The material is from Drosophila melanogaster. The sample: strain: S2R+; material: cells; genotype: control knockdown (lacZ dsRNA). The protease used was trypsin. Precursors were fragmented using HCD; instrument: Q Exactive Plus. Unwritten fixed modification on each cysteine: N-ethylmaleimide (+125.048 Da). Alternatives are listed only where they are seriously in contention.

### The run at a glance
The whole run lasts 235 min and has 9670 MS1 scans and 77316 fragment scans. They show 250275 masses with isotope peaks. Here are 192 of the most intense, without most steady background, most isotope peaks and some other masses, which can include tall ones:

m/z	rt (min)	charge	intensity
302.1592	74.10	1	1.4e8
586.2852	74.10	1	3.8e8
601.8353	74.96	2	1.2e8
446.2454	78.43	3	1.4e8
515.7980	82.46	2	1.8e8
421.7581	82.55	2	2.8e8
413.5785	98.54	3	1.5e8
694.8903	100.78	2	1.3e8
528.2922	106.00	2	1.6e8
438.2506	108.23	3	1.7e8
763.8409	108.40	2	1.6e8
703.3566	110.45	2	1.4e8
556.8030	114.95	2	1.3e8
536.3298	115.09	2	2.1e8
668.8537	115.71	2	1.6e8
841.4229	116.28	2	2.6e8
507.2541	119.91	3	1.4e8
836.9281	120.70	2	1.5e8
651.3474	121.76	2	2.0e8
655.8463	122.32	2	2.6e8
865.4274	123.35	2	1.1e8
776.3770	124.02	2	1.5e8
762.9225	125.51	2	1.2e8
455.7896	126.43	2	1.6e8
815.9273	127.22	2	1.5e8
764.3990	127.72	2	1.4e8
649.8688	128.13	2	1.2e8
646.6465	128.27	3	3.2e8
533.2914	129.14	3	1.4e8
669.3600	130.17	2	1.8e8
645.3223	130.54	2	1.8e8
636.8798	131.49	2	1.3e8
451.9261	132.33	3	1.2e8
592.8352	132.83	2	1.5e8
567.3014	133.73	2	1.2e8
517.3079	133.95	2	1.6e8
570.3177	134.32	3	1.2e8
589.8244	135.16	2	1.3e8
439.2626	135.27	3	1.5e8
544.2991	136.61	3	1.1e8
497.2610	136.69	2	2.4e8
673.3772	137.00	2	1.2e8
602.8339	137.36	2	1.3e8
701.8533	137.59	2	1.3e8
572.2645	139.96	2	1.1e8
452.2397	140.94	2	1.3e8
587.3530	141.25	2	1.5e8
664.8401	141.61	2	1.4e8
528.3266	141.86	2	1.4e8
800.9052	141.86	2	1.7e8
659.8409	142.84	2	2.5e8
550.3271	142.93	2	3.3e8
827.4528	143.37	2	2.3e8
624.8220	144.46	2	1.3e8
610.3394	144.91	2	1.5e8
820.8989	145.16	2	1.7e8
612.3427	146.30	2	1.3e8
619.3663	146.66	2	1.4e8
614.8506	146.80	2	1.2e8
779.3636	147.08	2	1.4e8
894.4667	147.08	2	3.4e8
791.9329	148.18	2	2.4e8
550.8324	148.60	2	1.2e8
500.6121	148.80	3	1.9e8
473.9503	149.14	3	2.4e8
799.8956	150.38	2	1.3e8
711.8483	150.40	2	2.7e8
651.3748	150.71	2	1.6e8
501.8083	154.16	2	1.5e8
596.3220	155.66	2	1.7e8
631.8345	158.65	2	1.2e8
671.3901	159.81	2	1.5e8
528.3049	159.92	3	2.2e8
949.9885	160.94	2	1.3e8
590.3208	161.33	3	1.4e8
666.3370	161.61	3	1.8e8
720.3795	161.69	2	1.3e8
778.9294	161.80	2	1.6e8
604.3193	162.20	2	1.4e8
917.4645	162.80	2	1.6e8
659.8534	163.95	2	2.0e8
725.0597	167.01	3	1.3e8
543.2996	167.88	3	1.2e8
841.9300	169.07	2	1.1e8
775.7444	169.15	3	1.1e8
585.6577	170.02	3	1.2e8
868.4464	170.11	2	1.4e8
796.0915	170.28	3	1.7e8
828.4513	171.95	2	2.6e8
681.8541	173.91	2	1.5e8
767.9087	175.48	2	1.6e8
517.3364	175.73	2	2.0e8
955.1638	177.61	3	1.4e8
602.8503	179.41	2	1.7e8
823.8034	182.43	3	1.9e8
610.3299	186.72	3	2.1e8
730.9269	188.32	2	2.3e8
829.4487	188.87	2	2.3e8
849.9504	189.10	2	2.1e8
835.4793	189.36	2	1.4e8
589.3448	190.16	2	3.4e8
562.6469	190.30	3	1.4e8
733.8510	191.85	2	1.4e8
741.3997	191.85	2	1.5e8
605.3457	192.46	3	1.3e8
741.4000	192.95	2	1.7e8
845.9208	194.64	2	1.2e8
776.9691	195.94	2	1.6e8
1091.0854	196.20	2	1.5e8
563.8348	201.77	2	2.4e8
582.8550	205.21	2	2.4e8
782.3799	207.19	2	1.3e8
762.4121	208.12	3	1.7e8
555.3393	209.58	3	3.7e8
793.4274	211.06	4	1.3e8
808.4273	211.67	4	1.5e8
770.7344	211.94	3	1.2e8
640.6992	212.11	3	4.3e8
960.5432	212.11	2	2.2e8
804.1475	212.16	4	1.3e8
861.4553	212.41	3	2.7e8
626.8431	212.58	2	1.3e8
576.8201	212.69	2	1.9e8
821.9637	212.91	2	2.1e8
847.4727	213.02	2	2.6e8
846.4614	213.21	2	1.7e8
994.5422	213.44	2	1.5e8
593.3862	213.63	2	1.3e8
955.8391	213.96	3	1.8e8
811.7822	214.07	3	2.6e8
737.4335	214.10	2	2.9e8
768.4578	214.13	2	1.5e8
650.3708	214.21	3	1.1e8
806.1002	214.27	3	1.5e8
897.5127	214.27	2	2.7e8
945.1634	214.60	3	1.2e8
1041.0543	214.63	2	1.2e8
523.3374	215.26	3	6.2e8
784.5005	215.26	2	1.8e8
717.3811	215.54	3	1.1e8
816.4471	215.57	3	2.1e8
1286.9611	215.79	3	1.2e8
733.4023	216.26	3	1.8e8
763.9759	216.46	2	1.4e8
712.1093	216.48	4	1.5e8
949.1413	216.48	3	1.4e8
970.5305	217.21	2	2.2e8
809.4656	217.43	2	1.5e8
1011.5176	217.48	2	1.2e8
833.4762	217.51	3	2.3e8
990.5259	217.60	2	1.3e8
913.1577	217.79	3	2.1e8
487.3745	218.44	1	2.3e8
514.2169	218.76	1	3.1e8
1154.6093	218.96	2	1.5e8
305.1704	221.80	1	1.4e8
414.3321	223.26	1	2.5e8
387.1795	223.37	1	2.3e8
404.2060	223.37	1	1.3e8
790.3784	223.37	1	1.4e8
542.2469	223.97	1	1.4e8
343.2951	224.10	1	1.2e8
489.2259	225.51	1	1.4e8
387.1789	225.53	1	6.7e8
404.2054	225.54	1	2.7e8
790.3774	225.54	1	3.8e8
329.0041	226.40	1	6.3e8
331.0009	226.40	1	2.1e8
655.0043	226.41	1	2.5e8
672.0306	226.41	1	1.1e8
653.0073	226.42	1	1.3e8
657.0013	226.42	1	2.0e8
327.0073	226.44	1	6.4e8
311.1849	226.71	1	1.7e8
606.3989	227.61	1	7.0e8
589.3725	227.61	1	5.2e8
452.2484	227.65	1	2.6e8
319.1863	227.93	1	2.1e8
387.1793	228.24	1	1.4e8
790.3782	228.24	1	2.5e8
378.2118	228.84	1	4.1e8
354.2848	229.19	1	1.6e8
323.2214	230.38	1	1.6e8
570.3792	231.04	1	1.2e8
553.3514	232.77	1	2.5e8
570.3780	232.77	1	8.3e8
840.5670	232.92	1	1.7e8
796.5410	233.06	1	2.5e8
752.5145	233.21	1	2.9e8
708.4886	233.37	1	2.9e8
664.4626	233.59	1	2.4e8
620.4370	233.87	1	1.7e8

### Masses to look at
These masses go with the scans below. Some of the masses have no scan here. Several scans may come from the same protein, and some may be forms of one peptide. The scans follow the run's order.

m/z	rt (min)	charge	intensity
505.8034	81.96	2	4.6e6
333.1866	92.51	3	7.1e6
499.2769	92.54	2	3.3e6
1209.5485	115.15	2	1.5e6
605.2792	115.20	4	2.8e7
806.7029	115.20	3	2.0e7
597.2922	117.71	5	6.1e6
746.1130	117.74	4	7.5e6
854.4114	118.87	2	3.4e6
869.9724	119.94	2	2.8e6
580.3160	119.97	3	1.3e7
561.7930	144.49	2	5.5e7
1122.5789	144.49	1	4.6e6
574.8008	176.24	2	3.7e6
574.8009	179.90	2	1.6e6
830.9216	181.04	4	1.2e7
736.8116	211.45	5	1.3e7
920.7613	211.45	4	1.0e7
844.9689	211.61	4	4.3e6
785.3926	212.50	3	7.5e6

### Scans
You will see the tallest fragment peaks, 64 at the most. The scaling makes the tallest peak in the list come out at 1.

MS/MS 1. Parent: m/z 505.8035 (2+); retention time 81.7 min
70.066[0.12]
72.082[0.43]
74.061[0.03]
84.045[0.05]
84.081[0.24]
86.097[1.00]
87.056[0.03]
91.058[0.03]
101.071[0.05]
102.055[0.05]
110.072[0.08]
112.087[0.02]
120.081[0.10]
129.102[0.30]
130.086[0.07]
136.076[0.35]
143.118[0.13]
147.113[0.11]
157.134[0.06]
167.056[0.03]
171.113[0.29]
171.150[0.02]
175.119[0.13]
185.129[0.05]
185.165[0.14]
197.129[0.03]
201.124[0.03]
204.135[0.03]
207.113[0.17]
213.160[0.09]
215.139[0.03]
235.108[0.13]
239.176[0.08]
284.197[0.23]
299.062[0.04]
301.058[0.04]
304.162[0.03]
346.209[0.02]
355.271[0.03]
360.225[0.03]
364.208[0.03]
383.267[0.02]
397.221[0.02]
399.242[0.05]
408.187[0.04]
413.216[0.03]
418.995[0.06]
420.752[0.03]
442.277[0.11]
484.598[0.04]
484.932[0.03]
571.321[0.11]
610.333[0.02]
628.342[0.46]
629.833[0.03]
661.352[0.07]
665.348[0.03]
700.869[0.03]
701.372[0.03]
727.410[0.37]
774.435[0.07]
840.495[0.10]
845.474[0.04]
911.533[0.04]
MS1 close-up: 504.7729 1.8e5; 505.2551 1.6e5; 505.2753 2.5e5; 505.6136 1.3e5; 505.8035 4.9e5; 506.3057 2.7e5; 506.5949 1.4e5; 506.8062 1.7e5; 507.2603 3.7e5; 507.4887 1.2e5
Annotation:
  147.113 y1
  204.135 y2
  360.225 y4
  571.321 y6
  628.342 y7
  727.410 y8
  364.208 y8++
  840.495 y9
  420.752 y9++
  911.533 y10
  171.113 b2
  284.197 b3
  383.267 b4
  129.102 y1-H2O
  130.086 y1-NH3
  143.118 a2
  355.271 a4
  157.134 int. AI-CO
  185.129 int. AI
  185.165 int. IV-CO
  213.160 int. IV
  70.066 P immonium
  72.082 V immonium
  84.081 K-NH3 immonium
  86.097 L/I immonium
  87.056 N immonium
Candidate peptides: {"VAIVGPNGVGK": "very strong"}
From: ATP-binding cassette sub-family F member 1 (Dmel\CG1703, Q9VYW4)

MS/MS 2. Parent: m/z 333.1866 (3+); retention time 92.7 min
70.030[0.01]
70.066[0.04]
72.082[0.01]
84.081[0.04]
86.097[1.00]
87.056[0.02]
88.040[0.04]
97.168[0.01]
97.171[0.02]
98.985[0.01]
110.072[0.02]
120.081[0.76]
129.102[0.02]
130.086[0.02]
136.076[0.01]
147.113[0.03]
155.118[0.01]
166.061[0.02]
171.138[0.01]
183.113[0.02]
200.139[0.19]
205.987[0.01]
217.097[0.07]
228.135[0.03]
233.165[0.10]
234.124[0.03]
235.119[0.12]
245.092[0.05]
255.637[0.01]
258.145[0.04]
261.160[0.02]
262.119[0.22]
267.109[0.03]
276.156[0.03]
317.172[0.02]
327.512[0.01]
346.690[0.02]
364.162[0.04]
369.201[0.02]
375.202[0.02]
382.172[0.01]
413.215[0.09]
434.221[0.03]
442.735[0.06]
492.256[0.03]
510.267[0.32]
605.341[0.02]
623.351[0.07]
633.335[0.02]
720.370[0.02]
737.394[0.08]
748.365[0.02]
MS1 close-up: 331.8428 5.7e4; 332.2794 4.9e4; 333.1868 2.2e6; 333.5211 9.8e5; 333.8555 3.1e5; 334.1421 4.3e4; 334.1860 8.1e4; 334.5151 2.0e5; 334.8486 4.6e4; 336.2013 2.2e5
Annotation:
  147.113 y1
  276.156 y2
  413.215 y3
  510.267 y4
  255.637 y4++
  623.351 y5
  737.394 y6
  369.201 y6++
  442.735 y7++
  261.160 b2
  375.202 b3
  129.102 y1-H2O
  130.086 y1-NH3
  258.145 y2-H2O
  492.256 y4-H2O
  605.341 y5-H2O
  720.370 y6-NH3
  434.221 y7-NH3++
  233.165 a2
  327.512 p-NH3+++
  200.139 int. NL-CO
  228.135 int. NL
  234.124 int. FN-CO
  235.119 int. PH
  262.119 int. FN
  267.109 int. HE
  364.162 int. PHE
  70.066 P immonium
  84.081 K-NH3 immonium
  86.097 L/I immonium
  87.056 N immonium
  110.072 H immonium
  120.081 F immonium
Candidate peptides: {"LFNLPHEK": "very strong"}
From: ATP-binding cassette sub-family F member 1 (Dmel\CG1703, Q9VYW4)

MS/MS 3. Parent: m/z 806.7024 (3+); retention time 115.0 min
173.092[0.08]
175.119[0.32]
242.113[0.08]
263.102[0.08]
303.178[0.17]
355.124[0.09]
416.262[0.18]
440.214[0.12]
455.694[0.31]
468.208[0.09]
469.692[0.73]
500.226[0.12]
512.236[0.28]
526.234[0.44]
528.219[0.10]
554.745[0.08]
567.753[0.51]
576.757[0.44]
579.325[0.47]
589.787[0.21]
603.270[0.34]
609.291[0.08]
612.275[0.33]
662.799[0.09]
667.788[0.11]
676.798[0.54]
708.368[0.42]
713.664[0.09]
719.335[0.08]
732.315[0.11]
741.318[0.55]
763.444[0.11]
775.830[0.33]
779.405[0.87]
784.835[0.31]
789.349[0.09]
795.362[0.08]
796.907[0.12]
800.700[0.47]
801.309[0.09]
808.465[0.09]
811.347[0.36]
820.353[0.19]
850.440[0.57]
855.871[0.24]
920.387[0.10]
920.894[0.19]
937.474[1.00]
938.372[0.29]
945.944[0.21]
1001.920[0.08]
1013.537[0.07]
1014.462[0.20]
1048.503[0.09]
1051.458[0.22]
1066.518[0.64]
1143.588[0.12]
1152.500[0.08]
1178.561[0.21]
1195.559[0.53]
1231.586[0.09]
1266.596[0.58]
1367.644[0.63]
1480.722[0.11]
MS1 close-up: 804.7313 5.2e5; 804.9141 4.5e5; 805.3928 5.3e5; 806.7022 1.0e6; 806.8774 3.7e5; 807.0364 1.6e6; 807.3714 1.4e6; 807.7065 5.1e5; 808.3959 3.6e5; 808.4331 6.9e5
Annotation:
  175.119 y1
  303.178 y2
  416.262 y3
  579.325 y4
  708.368 y5
  779.405 y6
  850.440 y7
  937.474 y8
  1066.518 y9
  1195.559 y10
  1266.596 y11
  1367.644 y12
  1480.722 y13
  945.944 y17++
  719.335 y19+++
  263.102 b2
  528.219 b4
  801.309 b7
  938.372 b8
  469.692 b8++
  1051.458 b9
  526.234 b9++
  1152.500 b10
  576.757 b10++
  612.275 b11++
  676.798 b12++
  741.318 b13++
  784.835 b14++
  820.353 b15++
  855.871 b16++
  920.387 b17++
  1001.920 b18++
  1048.503 y9-H2O
  567.753 b10-H2O++
  603.270 b11-H2O++
  667.788 b12-H2O++
  732.315 b13-H2O++
  775.830 b14-H2O++
  811.347 b15-H2O++
  500.226 a4
  800.700 p-H2O+++
  173.092 int. TA
  920.894 b17++ iso1
Candidate peptides: {"FDQHSGEHLTAEESAAEYLQR": "very strong"}
From: ATP-binding cassette sub-family F member 1 (Dmel\CG1703, Q9VYW4)

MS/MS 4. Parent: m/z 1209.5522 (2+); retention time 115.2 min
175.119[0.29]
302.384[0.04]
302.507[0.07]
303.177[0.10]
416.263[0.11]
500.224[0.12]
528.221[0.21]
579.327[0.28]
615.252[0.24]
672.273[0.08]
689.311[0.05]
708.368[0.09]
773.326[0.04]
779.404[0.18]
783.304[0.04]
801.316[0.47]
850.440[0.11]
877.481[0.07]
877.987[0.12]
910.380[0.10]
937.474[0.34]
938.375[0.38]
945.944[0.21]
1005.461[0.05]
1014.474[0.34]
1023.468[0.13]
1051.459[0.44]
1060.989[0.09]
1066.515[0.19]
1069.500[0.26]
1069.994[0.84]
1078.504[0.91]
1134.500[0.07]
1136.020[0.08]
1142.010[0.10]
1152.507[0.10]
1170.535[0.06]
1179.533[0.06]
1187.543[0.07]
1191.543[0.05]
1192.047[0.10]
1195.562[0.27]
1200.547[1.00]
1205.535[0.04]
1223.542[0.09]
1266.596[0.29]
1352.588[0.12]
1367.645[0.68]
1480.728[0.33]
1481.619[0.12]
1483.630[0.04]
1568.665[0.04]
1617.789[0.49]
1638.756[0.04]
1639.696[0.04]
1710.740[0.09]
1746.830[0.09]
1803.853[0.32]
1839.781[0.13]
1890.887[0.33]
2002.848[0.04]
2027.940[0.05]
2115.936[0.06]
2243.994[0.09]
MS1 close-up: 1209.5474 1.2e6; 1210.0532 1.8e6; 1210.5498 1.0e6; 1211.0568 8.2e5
The same neutral mass as scan 3, at another charge and at about the same time. The peaks in common include that scan's y7, y8, y9, y10, y11, y12, y13 and y17++.
Annotation:
  175.119 y1
  303.177 y2
  416.263 y3
  579.327 y4
  708.368 y5
  779.404 y6
  850.440 y7
  937.474 y8
  1066.515 y9
  1195.562 y10
  1266.596 y11
  1367.645 y12
  1480.728 y13
  1617.789 y14
  1746.830 y15
  1803.853 y16
  1890.887 y17
  945.944 y17++
  2027.940 y18
  1014.474 y18++
  1078.504 y19++
  1136.020 y20++
  528.221 b4
  615.252 b5
  672.273 b6
  801.316 b7
  938.375 b8
  1051.459 b9
  1152.507 b10
  1223.542 b11
  1352.588 b12
  1481.619 b13
  1568.665 b14
  1639.696 b15
  1710.740 b16
  1839.781 b17
  2002.848 b18
  2115.936 b19
  2243.994 b20
  1005.461 y18-H2O++
  1069.500 y19-H2O++
  1069.994 y19-NH3++
  783.304 b7-H2O
  1134.500 b10-H2O
  1205.535 b11-H2O
  500.224 a4
  773.326 a7
  910.380 a8
  1023.468 a9
  1200.547 p-H2O++
Candidate peptides: {"FDQHSGEHLTAEESAAEYLQR": "very strong"}
From: ATP-binding cassette sub-family F member 1 (Dmel\CG1703, Q9VYW4)

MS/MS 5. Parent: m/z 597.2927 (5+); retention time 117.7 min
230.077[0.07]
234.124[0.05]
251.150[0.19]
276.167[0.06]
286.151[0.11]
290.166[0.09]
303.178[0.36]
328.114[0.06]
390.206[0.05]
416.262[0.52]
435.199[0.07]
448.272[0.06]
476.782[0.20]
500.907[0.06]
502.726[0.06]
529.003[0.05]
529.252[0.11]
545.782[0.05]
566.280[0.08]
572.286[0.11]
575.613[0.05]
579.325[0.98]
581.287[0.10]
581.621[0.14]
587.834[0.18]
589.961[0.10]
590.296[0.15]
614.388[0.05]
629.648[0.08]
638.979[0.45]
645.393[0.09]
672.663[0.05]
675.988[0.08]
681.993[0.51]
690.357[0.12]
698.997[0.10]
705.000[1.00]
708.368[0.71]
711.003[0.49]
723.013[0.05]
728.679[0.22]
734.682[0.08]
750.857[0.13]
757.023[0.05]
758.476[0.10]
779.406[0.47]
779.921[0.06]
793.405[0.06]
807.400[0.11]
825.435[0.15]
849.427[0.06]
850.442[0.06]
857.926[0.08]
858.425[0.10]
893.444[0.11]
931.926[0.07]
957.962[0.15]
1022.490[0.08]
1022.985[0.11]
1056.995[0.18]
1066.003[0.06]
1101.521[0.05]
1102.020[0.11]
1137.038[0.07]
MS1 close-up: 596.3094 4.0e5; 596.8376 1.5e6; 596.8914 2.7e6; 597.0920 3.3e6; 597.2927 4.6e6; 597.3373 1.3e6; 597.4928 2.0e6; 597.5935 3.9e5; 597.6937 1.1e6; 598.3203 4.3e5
Annotation:
  303.178 y2
  416.262 y3
  579.325 y4
  290.166 y4++
  708.368 y5
  779.406 y6
  390.206 y6++
  850.442 y7
  251.150 b2
  825.435 b7
  545.782 b9++
  750.857 b13++
  500.907 b13+++
  807.400 b14++
  857.926 b15++
  572.286 b15+++
  893.444 b16++
  957.962 b17++
  638.979 b17+++
  1022.490 b18++
  681.993 b18+++
  1066.003 b19++
  711.003 b19+++
  1101.521 b20++
  734.682 b20+++
  1137.038 b21++
  286.151 y2-NH3
  690.357 y5-H2O
  1056.995 b19-H2O++
  858.425 b15++ iso1
  1022.985 b18++ iso1
  1102.020 b20++ iso1
Candidate peptides: {"LHVGRFDQHSGEHLTAEESAAEYLQR at M+2": "very strong"}
From: ATP-binding cassette sub-family F member 1 (Dmel\CG1703, Q9VYW4)

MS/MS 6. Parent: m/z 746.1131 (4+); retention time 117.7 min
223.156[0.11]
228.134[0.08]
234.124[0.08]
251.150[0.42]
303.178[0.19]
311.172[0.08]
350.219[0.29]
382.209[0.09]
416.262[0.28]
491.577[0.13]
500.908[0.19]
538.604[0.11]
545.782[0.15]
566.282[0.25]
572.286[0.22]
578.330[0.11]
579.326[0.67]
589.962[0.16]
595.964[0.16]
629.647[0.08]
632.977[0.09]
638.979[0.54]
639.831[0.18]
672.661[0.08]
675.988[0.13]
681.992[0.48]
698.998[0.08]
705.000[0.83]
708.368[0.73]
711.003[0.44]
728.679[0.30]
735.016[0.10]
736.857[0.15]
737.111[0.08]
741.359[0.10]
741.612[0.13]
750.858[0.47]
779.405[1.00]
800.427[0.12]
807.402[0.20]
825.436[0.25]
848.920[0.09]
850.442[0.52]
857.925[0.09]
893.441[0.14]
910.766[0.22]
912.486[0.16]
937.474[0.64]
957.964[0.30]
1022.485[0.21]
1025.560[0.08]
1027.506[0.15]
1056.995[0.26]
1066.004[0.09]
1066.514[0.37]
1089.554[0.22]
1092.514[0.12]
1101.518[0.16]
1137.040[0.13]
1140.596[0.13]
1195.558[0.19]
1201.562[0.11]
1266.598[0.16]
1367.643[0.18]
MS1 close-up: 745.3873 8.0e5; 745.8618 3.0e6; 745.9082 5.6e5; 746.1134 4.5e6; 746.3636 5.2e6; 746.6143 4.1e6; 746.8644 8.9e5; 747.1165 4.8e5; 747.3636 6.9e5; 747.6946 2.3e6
Annotation:
  303.178 y2
  416.262 y3
  579.326 y4
  708.368 y5
  779.405 y6
  850.442 y7
  937.474 y8
  1066.514 y9
  1195.558 y10
  1266.598 y11
  1367.643 y12
  910.766 y24+++
  251.150 b2
  350.219 b3
  825.436 b7
  545.782 b9++
  750.858 b13++
  500.908 b13+++
  807.402 b14++
  538.604 b14+++
  857.925 b15++
  572.286 b15+++
  893.441 b16++
  595.964 b16+++
  957.964 b17++
  638.979 b17+++
  1022.485 b18++
  681.992 b18+++
  1066.004 b19++
  711.003 b19+++
  1101.518 b20++
  1137.040 b21++
  1201.562 b22++
  848.920 b15-H2O++
  1056.995 b19-H2O++
  1092.514 b20-H2O++
  223.156 a2
  741.359 p-H2O++++
  741.612 p-NH3++++
Candidate peptides: {"LHVGRFDQHSGEHLTAEESAAEYLQR at M+1": "very strong"}
From: ATP-binding cassette sub-family F member 1 (Dmel\CG1703, Q9VYW4)

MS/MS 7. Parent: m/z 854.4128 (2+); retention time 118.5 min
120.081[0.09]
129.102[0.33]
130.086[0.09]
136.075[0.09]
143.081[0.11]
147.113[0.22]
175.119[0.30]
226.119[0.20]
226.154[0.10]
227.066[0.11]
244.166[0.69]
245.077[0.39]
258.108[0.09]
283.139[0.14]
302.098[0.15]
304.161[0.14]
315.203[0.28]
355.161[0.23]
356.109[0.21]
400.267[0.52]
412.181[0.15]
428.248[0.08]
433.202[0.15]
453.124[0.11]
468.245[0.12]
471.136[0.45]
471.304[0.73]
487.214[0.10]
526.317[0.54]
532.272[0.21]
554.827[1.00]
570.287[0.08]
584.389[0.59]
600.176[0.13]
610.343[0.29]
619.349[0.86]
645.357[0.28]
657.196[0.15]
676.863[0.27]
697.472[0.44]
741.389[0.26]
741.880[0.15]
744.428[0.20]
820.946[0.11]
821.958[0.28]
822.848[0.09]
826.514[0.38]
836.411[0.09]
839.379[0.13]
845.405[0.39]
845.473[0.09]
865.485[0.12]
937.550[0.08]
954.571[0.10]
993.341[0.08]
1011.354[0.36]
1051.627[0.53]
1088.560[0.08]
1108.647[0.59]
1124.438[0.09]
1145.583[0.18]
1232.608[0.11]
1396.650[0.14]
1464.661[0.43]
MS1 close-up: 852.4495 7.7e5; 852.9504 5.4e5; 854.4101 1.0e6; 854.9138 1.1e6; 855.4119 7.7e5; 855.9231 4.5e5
Annotation:
  147.113 y1
  244.166 y2
  400.267 y3
  471.304 y4
  584.389 y5
  697.472 y6
  826.514 y7
  954.571 y8
  1051.627 y9
  526.317 y9++
  1108.647 y10
  554.827 y10++
  619.349 y11++
  676.863 y12++
  741.389 y13++
  227.066 b2
  356.109 b3
  471.136 b4
  600.176 b5
  657.196 b6
  1011.354 b9
  1124.438 b10
  1464.661 b13
  129.102 y1-H2O
  130.086 y1-NH3
  226.154 y2-H2O
  937.550 y8-NH3
  610.343 y11-H2O++
  453.124 b4-H2O
  993.341 b9-H2O
  845.405 p-H2O++
  226.119 int. PQ
  245.077 int. DE
  258.108 int. QE
  283.139 int. GPQ
  302.098 int. DEG
  355.161 int. PQE
  412.181 int. EGPQ
  468.245 int. PQEL
Candidate peptides: {"(pyro)-QDEDEGPQELLARPK": "very strong"}
From: ATP-binding cassette sub-family F member 1 (Dmel\CG1703, Q9VYW4)

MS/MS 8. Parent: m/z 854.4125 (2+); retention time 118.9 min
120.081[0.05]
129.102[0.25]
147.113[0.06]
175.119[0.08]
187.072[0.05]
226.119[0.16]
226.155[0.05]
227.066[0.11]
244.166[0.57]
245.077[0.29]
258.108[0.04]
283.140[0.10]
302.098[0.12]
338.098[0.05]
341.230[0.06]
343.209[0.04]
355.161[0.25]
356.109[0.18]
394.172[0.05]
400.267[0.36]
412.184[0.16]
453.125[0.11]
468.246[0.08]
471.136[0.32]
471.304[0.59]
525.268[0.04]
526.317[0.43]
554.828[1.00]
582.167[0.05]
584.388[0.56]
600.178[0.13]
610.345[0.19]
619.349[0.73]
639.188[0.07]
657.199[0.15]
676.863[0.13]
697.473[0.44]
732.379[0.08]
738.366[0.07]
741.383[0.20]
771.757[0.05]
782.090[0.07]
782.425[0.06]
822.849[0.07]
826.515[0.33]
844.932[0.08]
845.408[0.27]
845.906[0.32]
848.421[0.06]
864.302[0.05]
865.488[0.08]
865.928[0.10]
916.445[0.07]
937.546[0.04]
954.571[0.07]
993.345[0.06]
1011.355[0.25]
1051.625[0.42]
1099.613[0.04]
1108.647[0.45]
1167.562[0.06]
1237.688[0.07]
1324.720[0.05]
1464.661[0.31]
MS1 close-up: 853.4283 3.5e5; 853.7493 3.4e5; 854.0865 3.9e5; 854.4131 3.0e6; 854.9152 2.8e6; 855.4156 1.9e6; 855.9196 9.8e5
The same precursor as scan 7 and at about the same time. Recurring here: scan 7's y8, y9, y9++, y10, y10++, y11++, y12++ and y13++.
Annotation:
  147.113 y1
  244.166 y2
  400.267 y3
  471.304 y4
  584.388 y5
  697.473 y6
  826.515 y7
  954.571 y8
  1051.625 y9
  526.317 y9++
  1108.647 y10
  554.828 y10++
  1237.688 y11
  619.349 y11++
  676.863 y12++
  741.383 y13++
  227.066 b2
  356.109 b3
  471.136 b4
  600.178 b5
  657.199 b6
  1011.355 b9
  1464.661 b13
  129.102 y1-H2O
  226.155 y2-H2O
  937.546 y8-NH3
  610.345 y11-H2O++
  732.379 y13-H2O++
  338.098 b3-H2O
  453.125 b4-H2O
  582.167 b5-H2O
  639.188 b6-H2O
  864.302 b8-H2O
  993.345 b9-H2O
  845.408 p-H2O++
  845.906 p-NH3++
  187.072 int. EG
  226.119 int. PQ
  245.077 int. DE
  258.108 int. QE
  283.140 int. GPQ
  302.098 int. DEG
  341.230 int. LAR
  355.161 int. PQE
  412.184 int. EGPQ
  468.246 int. PQEL
Candidate peptides: {"(pyro)-QDEDEGPQELLARPK": "very strong"}
From: ATP-binding cassette sub-family F member 1 (Dmel\CG1703, Q9VYW4)

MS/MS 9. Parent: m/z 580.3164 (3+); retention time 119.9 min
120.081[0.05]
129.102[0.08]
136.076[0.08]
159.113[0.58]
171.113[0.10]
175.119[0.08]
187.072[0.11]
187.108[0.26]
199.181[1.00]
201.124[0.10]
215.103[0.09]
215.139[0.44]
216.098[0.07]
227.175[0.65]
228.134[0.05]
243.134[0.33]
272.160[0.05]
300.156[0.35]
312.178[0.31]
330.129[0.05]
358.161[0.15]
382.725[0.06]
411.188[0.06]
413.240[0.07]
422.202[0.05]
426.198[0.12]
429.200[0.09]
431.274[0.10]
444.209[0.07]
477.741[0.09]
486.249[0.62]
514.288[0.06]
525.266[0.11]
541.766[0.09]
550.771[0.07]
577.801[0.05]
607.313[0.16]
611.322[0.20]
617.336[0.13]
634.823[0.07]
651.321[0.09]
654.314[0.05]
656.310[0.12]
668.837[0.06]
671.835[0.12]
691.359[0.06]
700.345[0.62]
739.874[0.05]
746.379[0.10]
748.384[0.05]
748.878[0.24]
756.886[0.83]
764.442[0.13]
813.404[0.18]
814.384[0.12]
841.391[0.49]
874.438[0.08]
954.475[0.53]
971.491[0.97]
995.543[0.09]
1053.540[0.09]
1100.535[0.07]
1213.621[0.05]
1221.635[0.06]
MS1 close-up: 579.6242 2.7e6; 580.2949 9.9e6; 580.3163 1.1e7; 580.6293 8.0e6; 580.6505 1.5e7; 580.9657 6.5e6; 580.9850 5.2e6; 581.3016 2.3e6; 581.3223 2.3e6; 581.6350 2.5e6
Annotation:
  431.274 y3
  617.336 y5
  746.379 y6
  874.438 y7
  971.491 y8
  486.249 y8++
  1100.535 y9
  550.771 y9++
  1213.621 y10
  607.313 y10++
  671.835 y11++
  700.345 y12++
  756.886 y13++
  227.175 b2
  129.102 y1-H2O
  477.741 y8-NH3++
  541.766 y9-H2O++
  199.181 a2
  171.113 int. LG
  187.072 int. GE
  300.156 int. LGE
  413.240 int. LLGE
  429.200 int. GELE
Candidate peptides: {"LLLGELEPQEGEQRK": "very strong"}
From: ATP-binding cassette sub-family F member 1 (Dmel\CG1703, Q9VYW4)
Likely interfering peptide: IEDLNTVLGQTQDHR, charge 3, m/z 580.30; its peaks: y1 175.119, b2 243.134, y2 312.178, b3 358.161, y5 656.310, y7 841.391, y8 954.475, y9 1053.540

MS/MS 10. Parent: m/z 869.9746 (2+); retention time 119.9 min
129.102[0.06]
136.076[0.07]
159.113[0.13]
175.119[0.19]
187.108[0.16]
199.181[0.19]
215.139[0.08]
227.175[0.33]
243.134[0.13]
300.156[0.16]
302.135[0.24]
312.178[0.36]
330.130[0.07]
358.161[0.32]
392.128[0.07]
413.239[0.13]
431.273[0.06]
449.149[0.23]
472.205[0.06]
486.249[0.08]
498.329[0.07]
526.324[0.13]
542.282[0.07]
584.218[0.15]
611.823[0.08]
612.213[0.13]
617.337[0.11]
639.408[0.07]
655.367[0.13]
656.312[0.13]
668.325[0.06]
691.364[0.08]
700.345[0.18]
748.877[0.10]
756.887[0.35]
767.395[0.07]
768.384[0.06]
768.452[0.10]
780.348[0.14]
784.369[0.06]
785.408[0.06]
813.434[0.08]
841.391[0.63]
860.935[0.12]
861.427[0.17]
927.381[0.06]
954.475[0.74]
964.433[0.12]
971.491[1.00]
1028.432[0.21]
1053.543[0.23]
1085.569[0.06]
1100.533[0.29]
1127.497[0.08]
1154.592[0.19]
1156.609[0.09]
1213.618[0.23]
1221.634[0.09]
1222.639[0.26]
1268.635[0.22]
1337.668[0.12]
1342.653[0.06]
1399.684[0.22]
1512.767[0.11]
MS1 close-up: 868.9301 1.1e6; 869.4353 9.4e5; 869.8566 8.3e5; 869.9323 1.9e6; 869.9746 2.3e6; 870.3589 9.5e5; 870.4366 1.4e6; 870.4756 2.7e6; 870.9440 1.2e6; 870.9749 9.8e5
The same neutral mass as scan 9, in a different charge state and at about the same time. The peaks in common include that scan's y3, y5, y8, y8++, y9, y10, y12++ and y13++.
Annotation:
  431.273 y3
  617.337 y5
  971.491 y8
  486.249 y8++
  1100.533 y9
  1213.618 y10
  1342.653 y11
  1399.684 y12
  700.345 y12++
  1512.767 y13
  756.887 y13++
  813.434 y14++
  227.175 b2
  526.324 b5
  639.408 b6
  768.452 b7
  129.102 y1-H2O
  199.181 a2
  498.329 a5
  300.156 int. LGE
  413.239 int. LLGE
Candidate peptides: {"LLLGELEPQEGEQRK": "very strong"}
From: ATP-binding cassette sub-family F member 1 (Dmel\CG1703, Q9VYW4)
Likely interfering peptide: IEDLNTVLGQTQDHR, charge 2, m/z 869.93; its peaks: y1 175.119, b2 243.134, y2 312.178, b3 358.161, y5 656.312, y6 784.369, b7 785.408, y7 841.391, y8 954.475, y9 1053.543, y10 1154.592, y11 1268.635

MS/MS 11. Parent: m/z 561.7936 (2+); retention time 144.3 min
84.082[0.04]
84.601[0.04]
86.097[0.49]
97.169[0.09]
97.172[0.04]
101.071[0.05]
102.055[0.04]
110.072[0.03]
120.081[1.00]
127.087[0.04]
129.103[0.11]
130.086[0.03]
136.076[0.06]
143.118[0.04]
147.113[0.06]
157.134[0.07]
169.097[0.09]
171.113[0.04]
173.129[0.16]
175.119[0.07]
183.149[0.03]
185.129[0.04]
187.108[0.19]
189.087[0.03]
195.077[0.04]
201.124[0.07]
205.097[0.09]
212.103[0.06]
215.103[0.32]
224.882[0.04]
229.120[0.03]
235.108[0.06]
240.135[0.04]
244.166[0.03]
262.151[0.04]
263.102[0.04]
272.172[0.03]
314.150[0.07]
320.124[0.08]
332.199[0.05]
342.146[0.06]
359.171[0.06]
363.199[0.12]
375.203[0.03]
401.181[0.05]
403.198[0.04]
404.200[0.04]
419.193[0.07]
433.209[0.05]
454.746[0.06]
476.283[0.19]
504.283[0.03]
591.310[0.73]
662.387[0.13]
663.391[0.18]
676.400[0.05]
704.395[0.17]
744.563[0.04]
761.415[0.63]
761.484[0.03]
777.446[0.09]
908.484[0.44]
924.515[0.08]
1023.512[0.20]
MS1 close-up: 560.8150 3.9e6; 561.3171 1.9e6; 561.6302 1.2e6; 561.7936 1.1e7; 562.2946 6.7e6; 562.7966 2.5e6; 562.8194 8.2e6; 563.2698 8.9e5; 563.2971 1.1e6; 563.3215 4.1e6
Annotation:
  175.119 y1
  262.151 y2
  363.199 y3
  476.283 y4
  591.310 y5
  704.395 y6
  761.415 y7
  908.484 y8
  454.746 y8++
  1023.512 y9
  215.103 b2
  419.193 b4
  401.181 b4-H2O
  187.108 a2
  143.118 int. GI-CO
  171.113 int. GI
  189.087 int. TS
  201.124 int. ID-CO
  205.097 int. FG
  229.120 int. ID
  235.108 int. DF-CO
  263.102 int. DF
  320.124 int. DFG
  433.209 int. DFGI
  86.097 L/I immonium
  120.081 F immonium
Candidate peptides: {"VDFGIDLTSR": "very strong"}
From: ATP-binding cassette sub-family F member 1 (Dmel\CG1703, Q9VYW4)

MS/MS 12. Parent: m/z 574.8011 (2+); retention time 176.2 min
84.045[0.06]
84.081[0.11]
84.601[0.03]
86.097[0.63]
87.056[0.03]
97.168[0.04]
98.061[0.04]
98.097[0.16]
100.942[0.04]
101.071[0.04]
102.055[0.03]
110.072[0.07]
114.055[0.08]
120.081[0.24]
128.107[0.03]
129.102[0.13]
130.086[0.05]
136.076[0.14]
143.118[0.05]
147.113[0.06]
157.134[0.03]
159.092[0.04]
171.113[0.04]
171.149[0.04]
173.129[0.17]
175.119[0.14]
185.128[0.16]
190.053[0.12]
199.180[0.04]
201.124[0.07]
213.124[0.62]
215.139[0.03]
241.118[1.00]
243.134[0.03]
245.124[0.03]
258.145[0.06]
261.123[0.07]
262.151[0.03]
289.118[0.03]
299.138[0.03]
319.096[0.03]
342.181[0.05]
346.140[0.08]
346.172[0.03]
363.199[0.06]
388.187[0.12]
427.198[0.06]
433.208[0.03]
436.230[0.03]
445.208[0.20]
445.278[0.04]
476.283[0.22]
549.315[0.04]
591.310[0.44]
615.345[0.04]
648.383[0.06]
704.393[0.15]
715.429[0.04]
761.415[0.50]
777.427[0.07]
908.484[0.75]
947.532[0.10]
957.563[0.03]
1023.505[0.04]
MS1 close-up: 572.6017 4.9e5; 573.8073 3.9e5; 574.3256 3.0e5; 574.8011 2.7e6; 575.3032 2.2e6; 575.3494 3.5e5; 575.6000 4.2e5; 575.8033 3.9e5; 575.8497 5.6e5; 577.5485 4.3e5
Relative to scan 11, this peptide measures about 26.02 Da heavier. The peaks in common include scan 11's y2, y3, y4, y5, y6, y7, y8 and y9. Shifted by that mass: scan 11's b2 to 241.118, b4 to 445.208.
Annotation:
  175.119 y1
  262.151 y2
  363.199 y3
  476.283 y4
  591.310 y5
  704.393 y6
  761.415 y7
  908.484 y8
  1023.505 y9
  241.118 b2
  388.187 b3
  445.208 b4
  245.124 y2-NH3
  346.172 y3-NH3
  427.198 b4-H2O
  98.097 a1
  213.124 a2
  143.118 int. GI-CO
  171.113 int. GI
  215.139 int. LT
  433.208 int. DFGI
  86.097 L/I immonium
  120.081 F immonium
Candidate peptides: {"(+26)-VDFGIDLTSR": "strong"}
From: ATP-binding cassette sub-family F member 1 (Dmel\CG1703, Q9VYW4)

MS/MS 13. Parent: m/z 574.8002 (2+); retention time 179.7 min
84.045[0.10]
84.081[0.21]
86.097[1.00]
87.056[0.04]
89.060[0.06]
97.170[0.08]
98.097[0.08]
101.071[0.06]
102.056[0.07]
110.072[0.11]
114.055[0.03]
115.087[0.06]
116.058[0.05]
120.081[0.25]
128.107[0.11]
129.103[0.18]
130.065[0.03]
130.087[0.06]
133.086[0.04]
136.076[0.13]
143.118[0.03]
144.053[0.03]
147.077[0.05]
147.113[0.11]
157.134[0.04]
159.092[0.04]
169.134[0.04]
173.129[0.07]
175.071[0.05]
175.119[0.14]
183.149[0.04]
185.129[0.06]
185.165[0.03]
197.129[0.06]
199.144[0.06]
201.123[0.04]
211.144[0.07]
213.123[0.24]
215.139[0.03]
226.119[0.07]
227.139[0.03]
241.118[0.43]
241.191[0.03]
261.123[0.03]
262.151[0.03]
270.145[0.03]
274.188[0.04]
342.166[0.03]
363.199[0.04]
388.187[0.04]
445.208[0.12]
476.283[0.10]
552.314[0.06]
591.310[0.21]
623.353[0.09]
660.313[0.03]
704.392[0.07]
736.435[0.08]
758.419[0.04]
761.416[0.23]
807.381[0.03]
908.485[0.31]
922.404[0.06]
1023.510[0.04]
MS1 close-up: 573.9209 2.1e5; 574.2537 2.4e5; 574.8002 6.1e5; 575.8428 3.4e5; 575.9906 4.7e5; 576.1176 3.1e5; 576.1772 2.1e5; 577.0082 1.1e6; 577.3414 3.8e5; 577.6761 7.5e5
Same precursor as scan 12, but 4 min later. Shared peaks include scan 12's y2, y3, y4, y5, y6, y7, y8 and y9.
Annotation:
  175.119 y1
  262.151 y2
  363.199 y3
  476.283 y4
  591.310 y5
  704.392 y6
  761.416 y7
  908.485 y8
  1023.510 y9
  241.118 b2
  388.187 b3
  445.208 b4
  98.097 a1
  213.123 a2
  197.129 int. LT-H2O
  215.139 int. LT
  86.097 L/I immonium
  120.081 F immonium
Candidate peptides: {"(+26)-VDFGIDLTSR": "strong"}
From: ATP-binding cassette sub-family F member 1 (Dmel\CG1703, Q9VYW4)

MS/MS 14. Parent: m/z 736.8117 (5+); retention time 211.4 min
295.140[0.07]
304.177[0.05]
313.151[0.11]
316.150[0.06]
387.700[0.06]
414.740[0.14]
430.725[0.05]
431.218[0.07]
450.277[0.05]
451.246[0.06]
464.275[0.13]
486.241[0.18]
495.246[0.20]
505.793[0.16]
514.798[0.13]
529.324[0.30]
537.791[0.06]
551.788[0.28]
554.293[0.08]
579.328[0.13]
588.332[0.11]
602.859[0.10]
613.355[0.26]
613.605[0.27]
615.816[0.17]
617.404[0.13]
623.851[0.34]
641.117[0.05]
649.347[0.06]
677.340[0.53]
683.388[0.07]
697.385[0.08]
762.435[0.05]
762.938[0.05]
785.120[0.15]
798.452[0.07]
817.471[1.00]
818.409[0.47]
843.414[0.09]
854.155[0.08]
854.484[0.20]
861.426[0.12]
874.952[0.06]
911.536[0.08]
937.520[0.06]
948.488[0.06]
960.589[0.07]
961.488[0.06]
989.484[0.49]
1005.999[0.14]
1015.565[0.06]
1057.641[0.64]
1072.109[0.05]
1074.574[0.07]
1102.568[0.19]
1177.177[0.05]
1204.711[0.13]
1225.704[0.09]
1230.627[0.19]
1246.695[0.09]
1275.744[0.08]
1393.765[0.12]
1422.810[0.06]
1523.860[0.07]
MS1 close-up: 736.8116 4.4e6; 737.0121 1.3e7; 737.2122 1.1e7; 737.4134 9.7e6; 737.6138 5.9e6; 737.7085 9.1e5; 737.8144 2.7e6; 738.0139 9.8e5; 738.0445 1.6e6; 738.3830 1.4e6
Annotation:
  617.404 y5
  960.589 y8
  1057.641 y9
  529.324 y9++
  1204.711 y10
  602.859 y10++
  1275.744 y11
  1422.810 y12
  1523.860 y13
  762.435 y13++
  937.520 y16++
  1015.565 y18++
  1072.109 y19++
  1177.177 y21++
  785.120 y21+++
  1225.704 y22++
  817.471 y22+++
  304.177 b2
  451.246 b3
  677.340 b5
  387.700 b6++
  861.426 b7
  431.218 b7++
  989.484 b8
  495.246 b8++
  1102.568 b9
  551.788 b9++
  1230.627 b10
  615.816 b10++
  843.414 b7-H2O
  486.241 b8-H2O++
  649.347 a5
  961.488 a8
  1074.574 a9
  295.140 int. PSQ-H2O
  313.151 int. PSQ
  554.293 int. PSQLQ
  762.938 y13++ iso1
Candidate peptides: {"FRFPEPSQLQPPILGVHNVTFAFPSQKPLFIK": "very strong"}
From: ATP-binding cassette sub-family F member 1 (Dmel\CG1703, Q9VYW4)

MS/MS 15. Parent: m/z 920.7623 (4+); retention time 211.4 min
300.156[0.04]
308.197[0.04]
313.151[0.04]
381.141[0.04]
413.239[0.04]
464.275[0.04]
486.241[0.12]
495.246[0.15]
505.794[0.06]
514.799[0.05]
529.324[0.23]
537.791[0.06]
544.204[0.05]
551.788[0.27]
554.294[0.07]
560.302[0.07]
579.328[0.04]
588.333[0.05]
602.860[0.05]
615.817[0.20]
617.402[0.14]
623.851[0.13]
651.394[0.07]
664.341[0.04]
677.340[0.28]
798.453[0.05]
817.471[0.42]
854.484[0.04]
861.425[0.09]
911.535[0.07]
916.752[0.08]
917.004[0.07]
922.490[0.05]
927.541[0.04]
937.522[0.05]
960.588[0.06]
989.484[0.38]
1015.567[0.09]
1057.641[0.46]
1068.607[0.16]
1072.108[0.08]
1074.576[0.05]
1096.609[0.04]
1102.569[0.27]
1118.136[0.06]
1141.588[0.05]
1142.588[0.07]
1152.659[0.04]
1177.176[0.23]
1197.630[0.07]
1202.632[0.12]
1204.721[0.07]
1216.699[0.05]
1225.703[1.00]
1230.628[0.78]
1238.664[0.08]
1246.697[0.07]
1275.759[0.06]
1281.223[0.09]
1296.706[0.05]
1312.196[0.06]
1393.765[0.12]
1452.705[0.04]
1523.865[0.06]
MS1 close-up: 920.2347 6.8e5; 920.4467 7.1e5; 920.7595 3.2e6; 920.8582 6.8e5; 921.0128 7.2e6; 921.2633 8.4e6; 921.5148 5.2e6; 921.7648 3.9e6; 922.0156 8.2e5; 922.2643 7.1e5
The same neutral mass as scan 14, in a different charge state and at about the same time. The peaks in common include that scan's y10++, y13, y16++, y18++, y19++, y21++, y22++ and y22+++.
Annotation:
  617.402 y5
  960.588 y8
  1057.641 y9
  529.324 y9++
  1204.721 y10
  602.860 y10++
  1523.865 y13
  937.522 y16++
  1015.567 y18++
  1072.108 y19++
  1177.176 y21++
  1225.703 y22++
  817.471 y22+++
  677.340 b5
  861.425 b7
  989.484 b8
  495.246 b8++
  1102.569 b9
  551.788 b9++
  1230.628 b10
  615.817 b10++
  664.341 b11++
  1238.664 b22++
  1312.196 b23++
  1216.699 y22-H2O++
  1281.223 y23-NH3++
  486.241 b8-H2O++
  1074.576 a9
  1202.632 a10
  308.197 int. PPI
  313.151 int. PSQ
  554.294 int. PSQLQ
Candidate peptides: {"FRFPEPSQLQPPILGVHNVTFAFPSQKPLFIK": "strong"}
From: ATP-binding cassette sub-family F member 1 (Dmel\CG1703, Q9VYW4)

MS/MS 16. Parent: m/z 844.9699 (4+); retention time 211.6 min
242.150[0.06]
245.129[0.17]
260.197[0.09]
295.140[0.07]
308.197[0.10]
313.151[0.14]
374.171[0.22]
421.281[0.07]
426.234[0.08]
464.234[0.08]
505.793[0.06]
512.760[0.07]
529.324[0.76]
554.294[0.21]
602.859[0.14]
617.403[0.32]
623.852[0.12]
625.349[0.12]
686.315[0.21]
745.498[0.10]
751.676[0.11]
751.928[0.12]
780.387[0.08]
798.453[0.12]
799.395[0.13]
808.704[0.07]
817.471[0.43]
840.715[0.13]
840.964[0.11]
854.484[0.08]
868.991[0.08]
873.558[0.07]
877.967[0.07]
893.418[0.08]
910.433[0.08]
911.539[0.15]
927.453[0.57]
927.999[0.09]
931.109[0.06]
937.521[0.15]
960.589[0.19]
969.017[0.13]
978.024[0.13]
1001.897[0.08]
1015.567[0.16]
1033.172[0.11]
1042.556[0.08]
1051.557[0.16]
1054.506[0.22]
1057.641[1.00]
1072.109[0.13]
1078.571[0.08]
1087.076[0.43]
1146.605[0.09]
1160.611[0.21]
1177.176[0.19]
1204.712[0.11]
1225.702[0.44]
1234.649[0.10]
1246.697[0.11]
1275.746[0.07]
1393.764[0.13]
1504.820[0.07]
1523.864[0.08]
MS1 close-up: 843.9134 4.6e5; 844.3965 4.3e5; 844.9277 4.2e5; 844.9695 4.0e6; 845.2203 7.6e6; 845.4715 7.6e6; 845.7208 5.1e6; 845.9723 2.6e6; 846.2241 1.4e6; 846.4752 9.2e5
Against scan 15, the neutral mass is about 303.17 Da lighter. Shared peaks include that scan's y10++, y13, y16++, y18++, y19++, y21++, y22++ and y22+++. Moved by the same mass, divided by the ion's charge: that scan's b5 to 374.171 (b3 here), b8 to 686.315 (b6 here), b9 to 799.395 (b7 here), b10 to 927.453 (b8 here), b22++ to 1087.076 (b20++ here).
Annotation:
  260.197 y2
  617.403 y5
  745.498 y6
  873.558 y7
  960.589 y8
  1057.641 y9
  529.324 y9++
  1204.712 y10
  602.859 y10++
  1275.746 y11
  1523.864 y13
  868.991 y15++
  937.521 y16++
  625.349 y16+++
  1015.567 y18++
  1072.109 y19++
  1177.176 y21++
  1225.702 y22++
  817.471 y22+++
  1001.897 y27+++
  751.676 y27++++
  245.129 b2
  374.171 b3
  686.315 b6
  799.395 b7
  927.453 b8
  1234.649 b11
  877.967 b16++
  978.024 b18++
  1051.557 b19++
  1087.076 b20++
  1160.611 b21++
  910.433 b8-NH3
  969.017 b18-H2O++
  1042.556 b19-H2O++
  1078.571 b20-NH3++
  840.715 p-NH3++++
  242.150 int. QL
  295.140 int. PSQ-H2O
  308.197 int. PPI
  313.151 int. PSQ
  421.281 int. PPIL
  426.234 int. PSQL
  554.294 int. PSQLQ
  751.928 y27++++ iso1
  840.964 p-NH3++++ iso1
Candidate peptides: {"FPEPSQLQPPILGVHNVTFAFPSQKPLFIK": "strong", "PFEPSQLQPPILGVHNVTFAFPSQKPLFIK": "very weak"}
From: ATP-binding cassette sub-family F member 1 (Dmel\CG1703, Q9VYW4)

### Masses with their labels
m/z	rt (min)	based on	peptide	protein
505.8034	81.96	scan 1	VAIVGPNGVGK	ATP-binding cassette sub-family F member 1 (Q9VYW4)
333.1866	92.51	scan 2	LFNLPHEK	ATP-binding cassette sub-family F member 1 (Q9VYW4)
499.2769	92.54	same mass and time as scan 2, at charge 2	LFNLPHEK	ATP-binding cassette sub-family F member 1 (Q9VYW4)
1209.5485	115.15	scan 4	FDQHSGEHLTAEESAAEYLQR	ATP-binding cassette sub-family F member 1 (Q9VYW4)
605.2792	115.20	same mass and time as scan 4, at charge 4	FDQHSGEHLTAEESAAEYLQR	ATP-binding cassette sub-family F member 1 (Q9VYW4)
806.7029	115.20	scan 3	FDQHSGEHLTAEESAAEYLQR	ATP-binding cassette sub-family F member 1 (Q9VYW4)
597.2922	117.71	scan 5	LHVGRFDQHSGEHLTAEESAAEYLQR at M+2	ATP-binding cassette sub-family F member 1 (Q9VYW4)
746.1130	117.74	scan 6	LHVGRFDQHSGEHLTAEESAAEYLQR at M+1	ATP-binding cassette sub-family F member 1 (Q9VYW4)
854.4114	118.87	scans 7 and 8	(pyro)-QDEDEGPQELLARPK	ATP-binding cassette sub-family F member 1 (Q9VYW4)
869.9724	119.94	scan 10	LLLGELEPQEGEQRK	ATP-binding cassette sub-family F member 1 (Q9VYW4)
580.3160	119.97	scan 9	LLLGELEPQEGEQRK	ATP-binding cassette sub-family F member 1 (Q9VYW4)
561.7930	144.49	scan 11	VDFGIDLTSR	ATP-binding cassette sub-family F member 1 (Q9VYW4)
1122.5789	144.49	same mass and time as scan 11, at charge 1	VDFGIDLTSR	ATP-binding cassette sub-family F member 1 (Q9VYW4)
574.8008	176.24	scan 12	(+26)-VDFGIDLTSR	ATP-binding cassette sub-family F member 1 (Q9VYW4)
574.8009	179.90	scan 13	(+26)-VDFGIDLTSR	ATP-binding cassette sub-family F member 1 (Q9VYW4)
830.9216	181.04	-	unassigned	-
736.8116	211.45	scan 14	FRFPEPSQLQPPILGVHNVTFAFPSQKPLFIK	ATP-binding cassette sub-family F member 1 (Q9VYW4)
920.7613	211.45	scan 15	FRFPEPSQLQPPILGVHNVTFAFPSQKPLFIK	ATP-binding cassette sub-family F member 1 (Q9VYW4)
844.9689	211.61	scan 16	FPEPSQLQPPILGVHNVTFAFPSQKPLFIK	ATP-binding cassette sub-family F member 1 (Q9VYW4)
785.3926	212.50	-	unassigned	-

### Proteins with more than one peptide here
- Scans 1, 2, 3, 4, 5, 6, 7, 8, 9, 10, 11, 12, 13, 14, 15 and 16: 9 peptides of ATP-binding cassette sub-family F member 1 (Dmel\CG1703, Q9VYW4). These scans cover residues 641-655, 661-713, 719-733 and 737-770 of its 901 residues.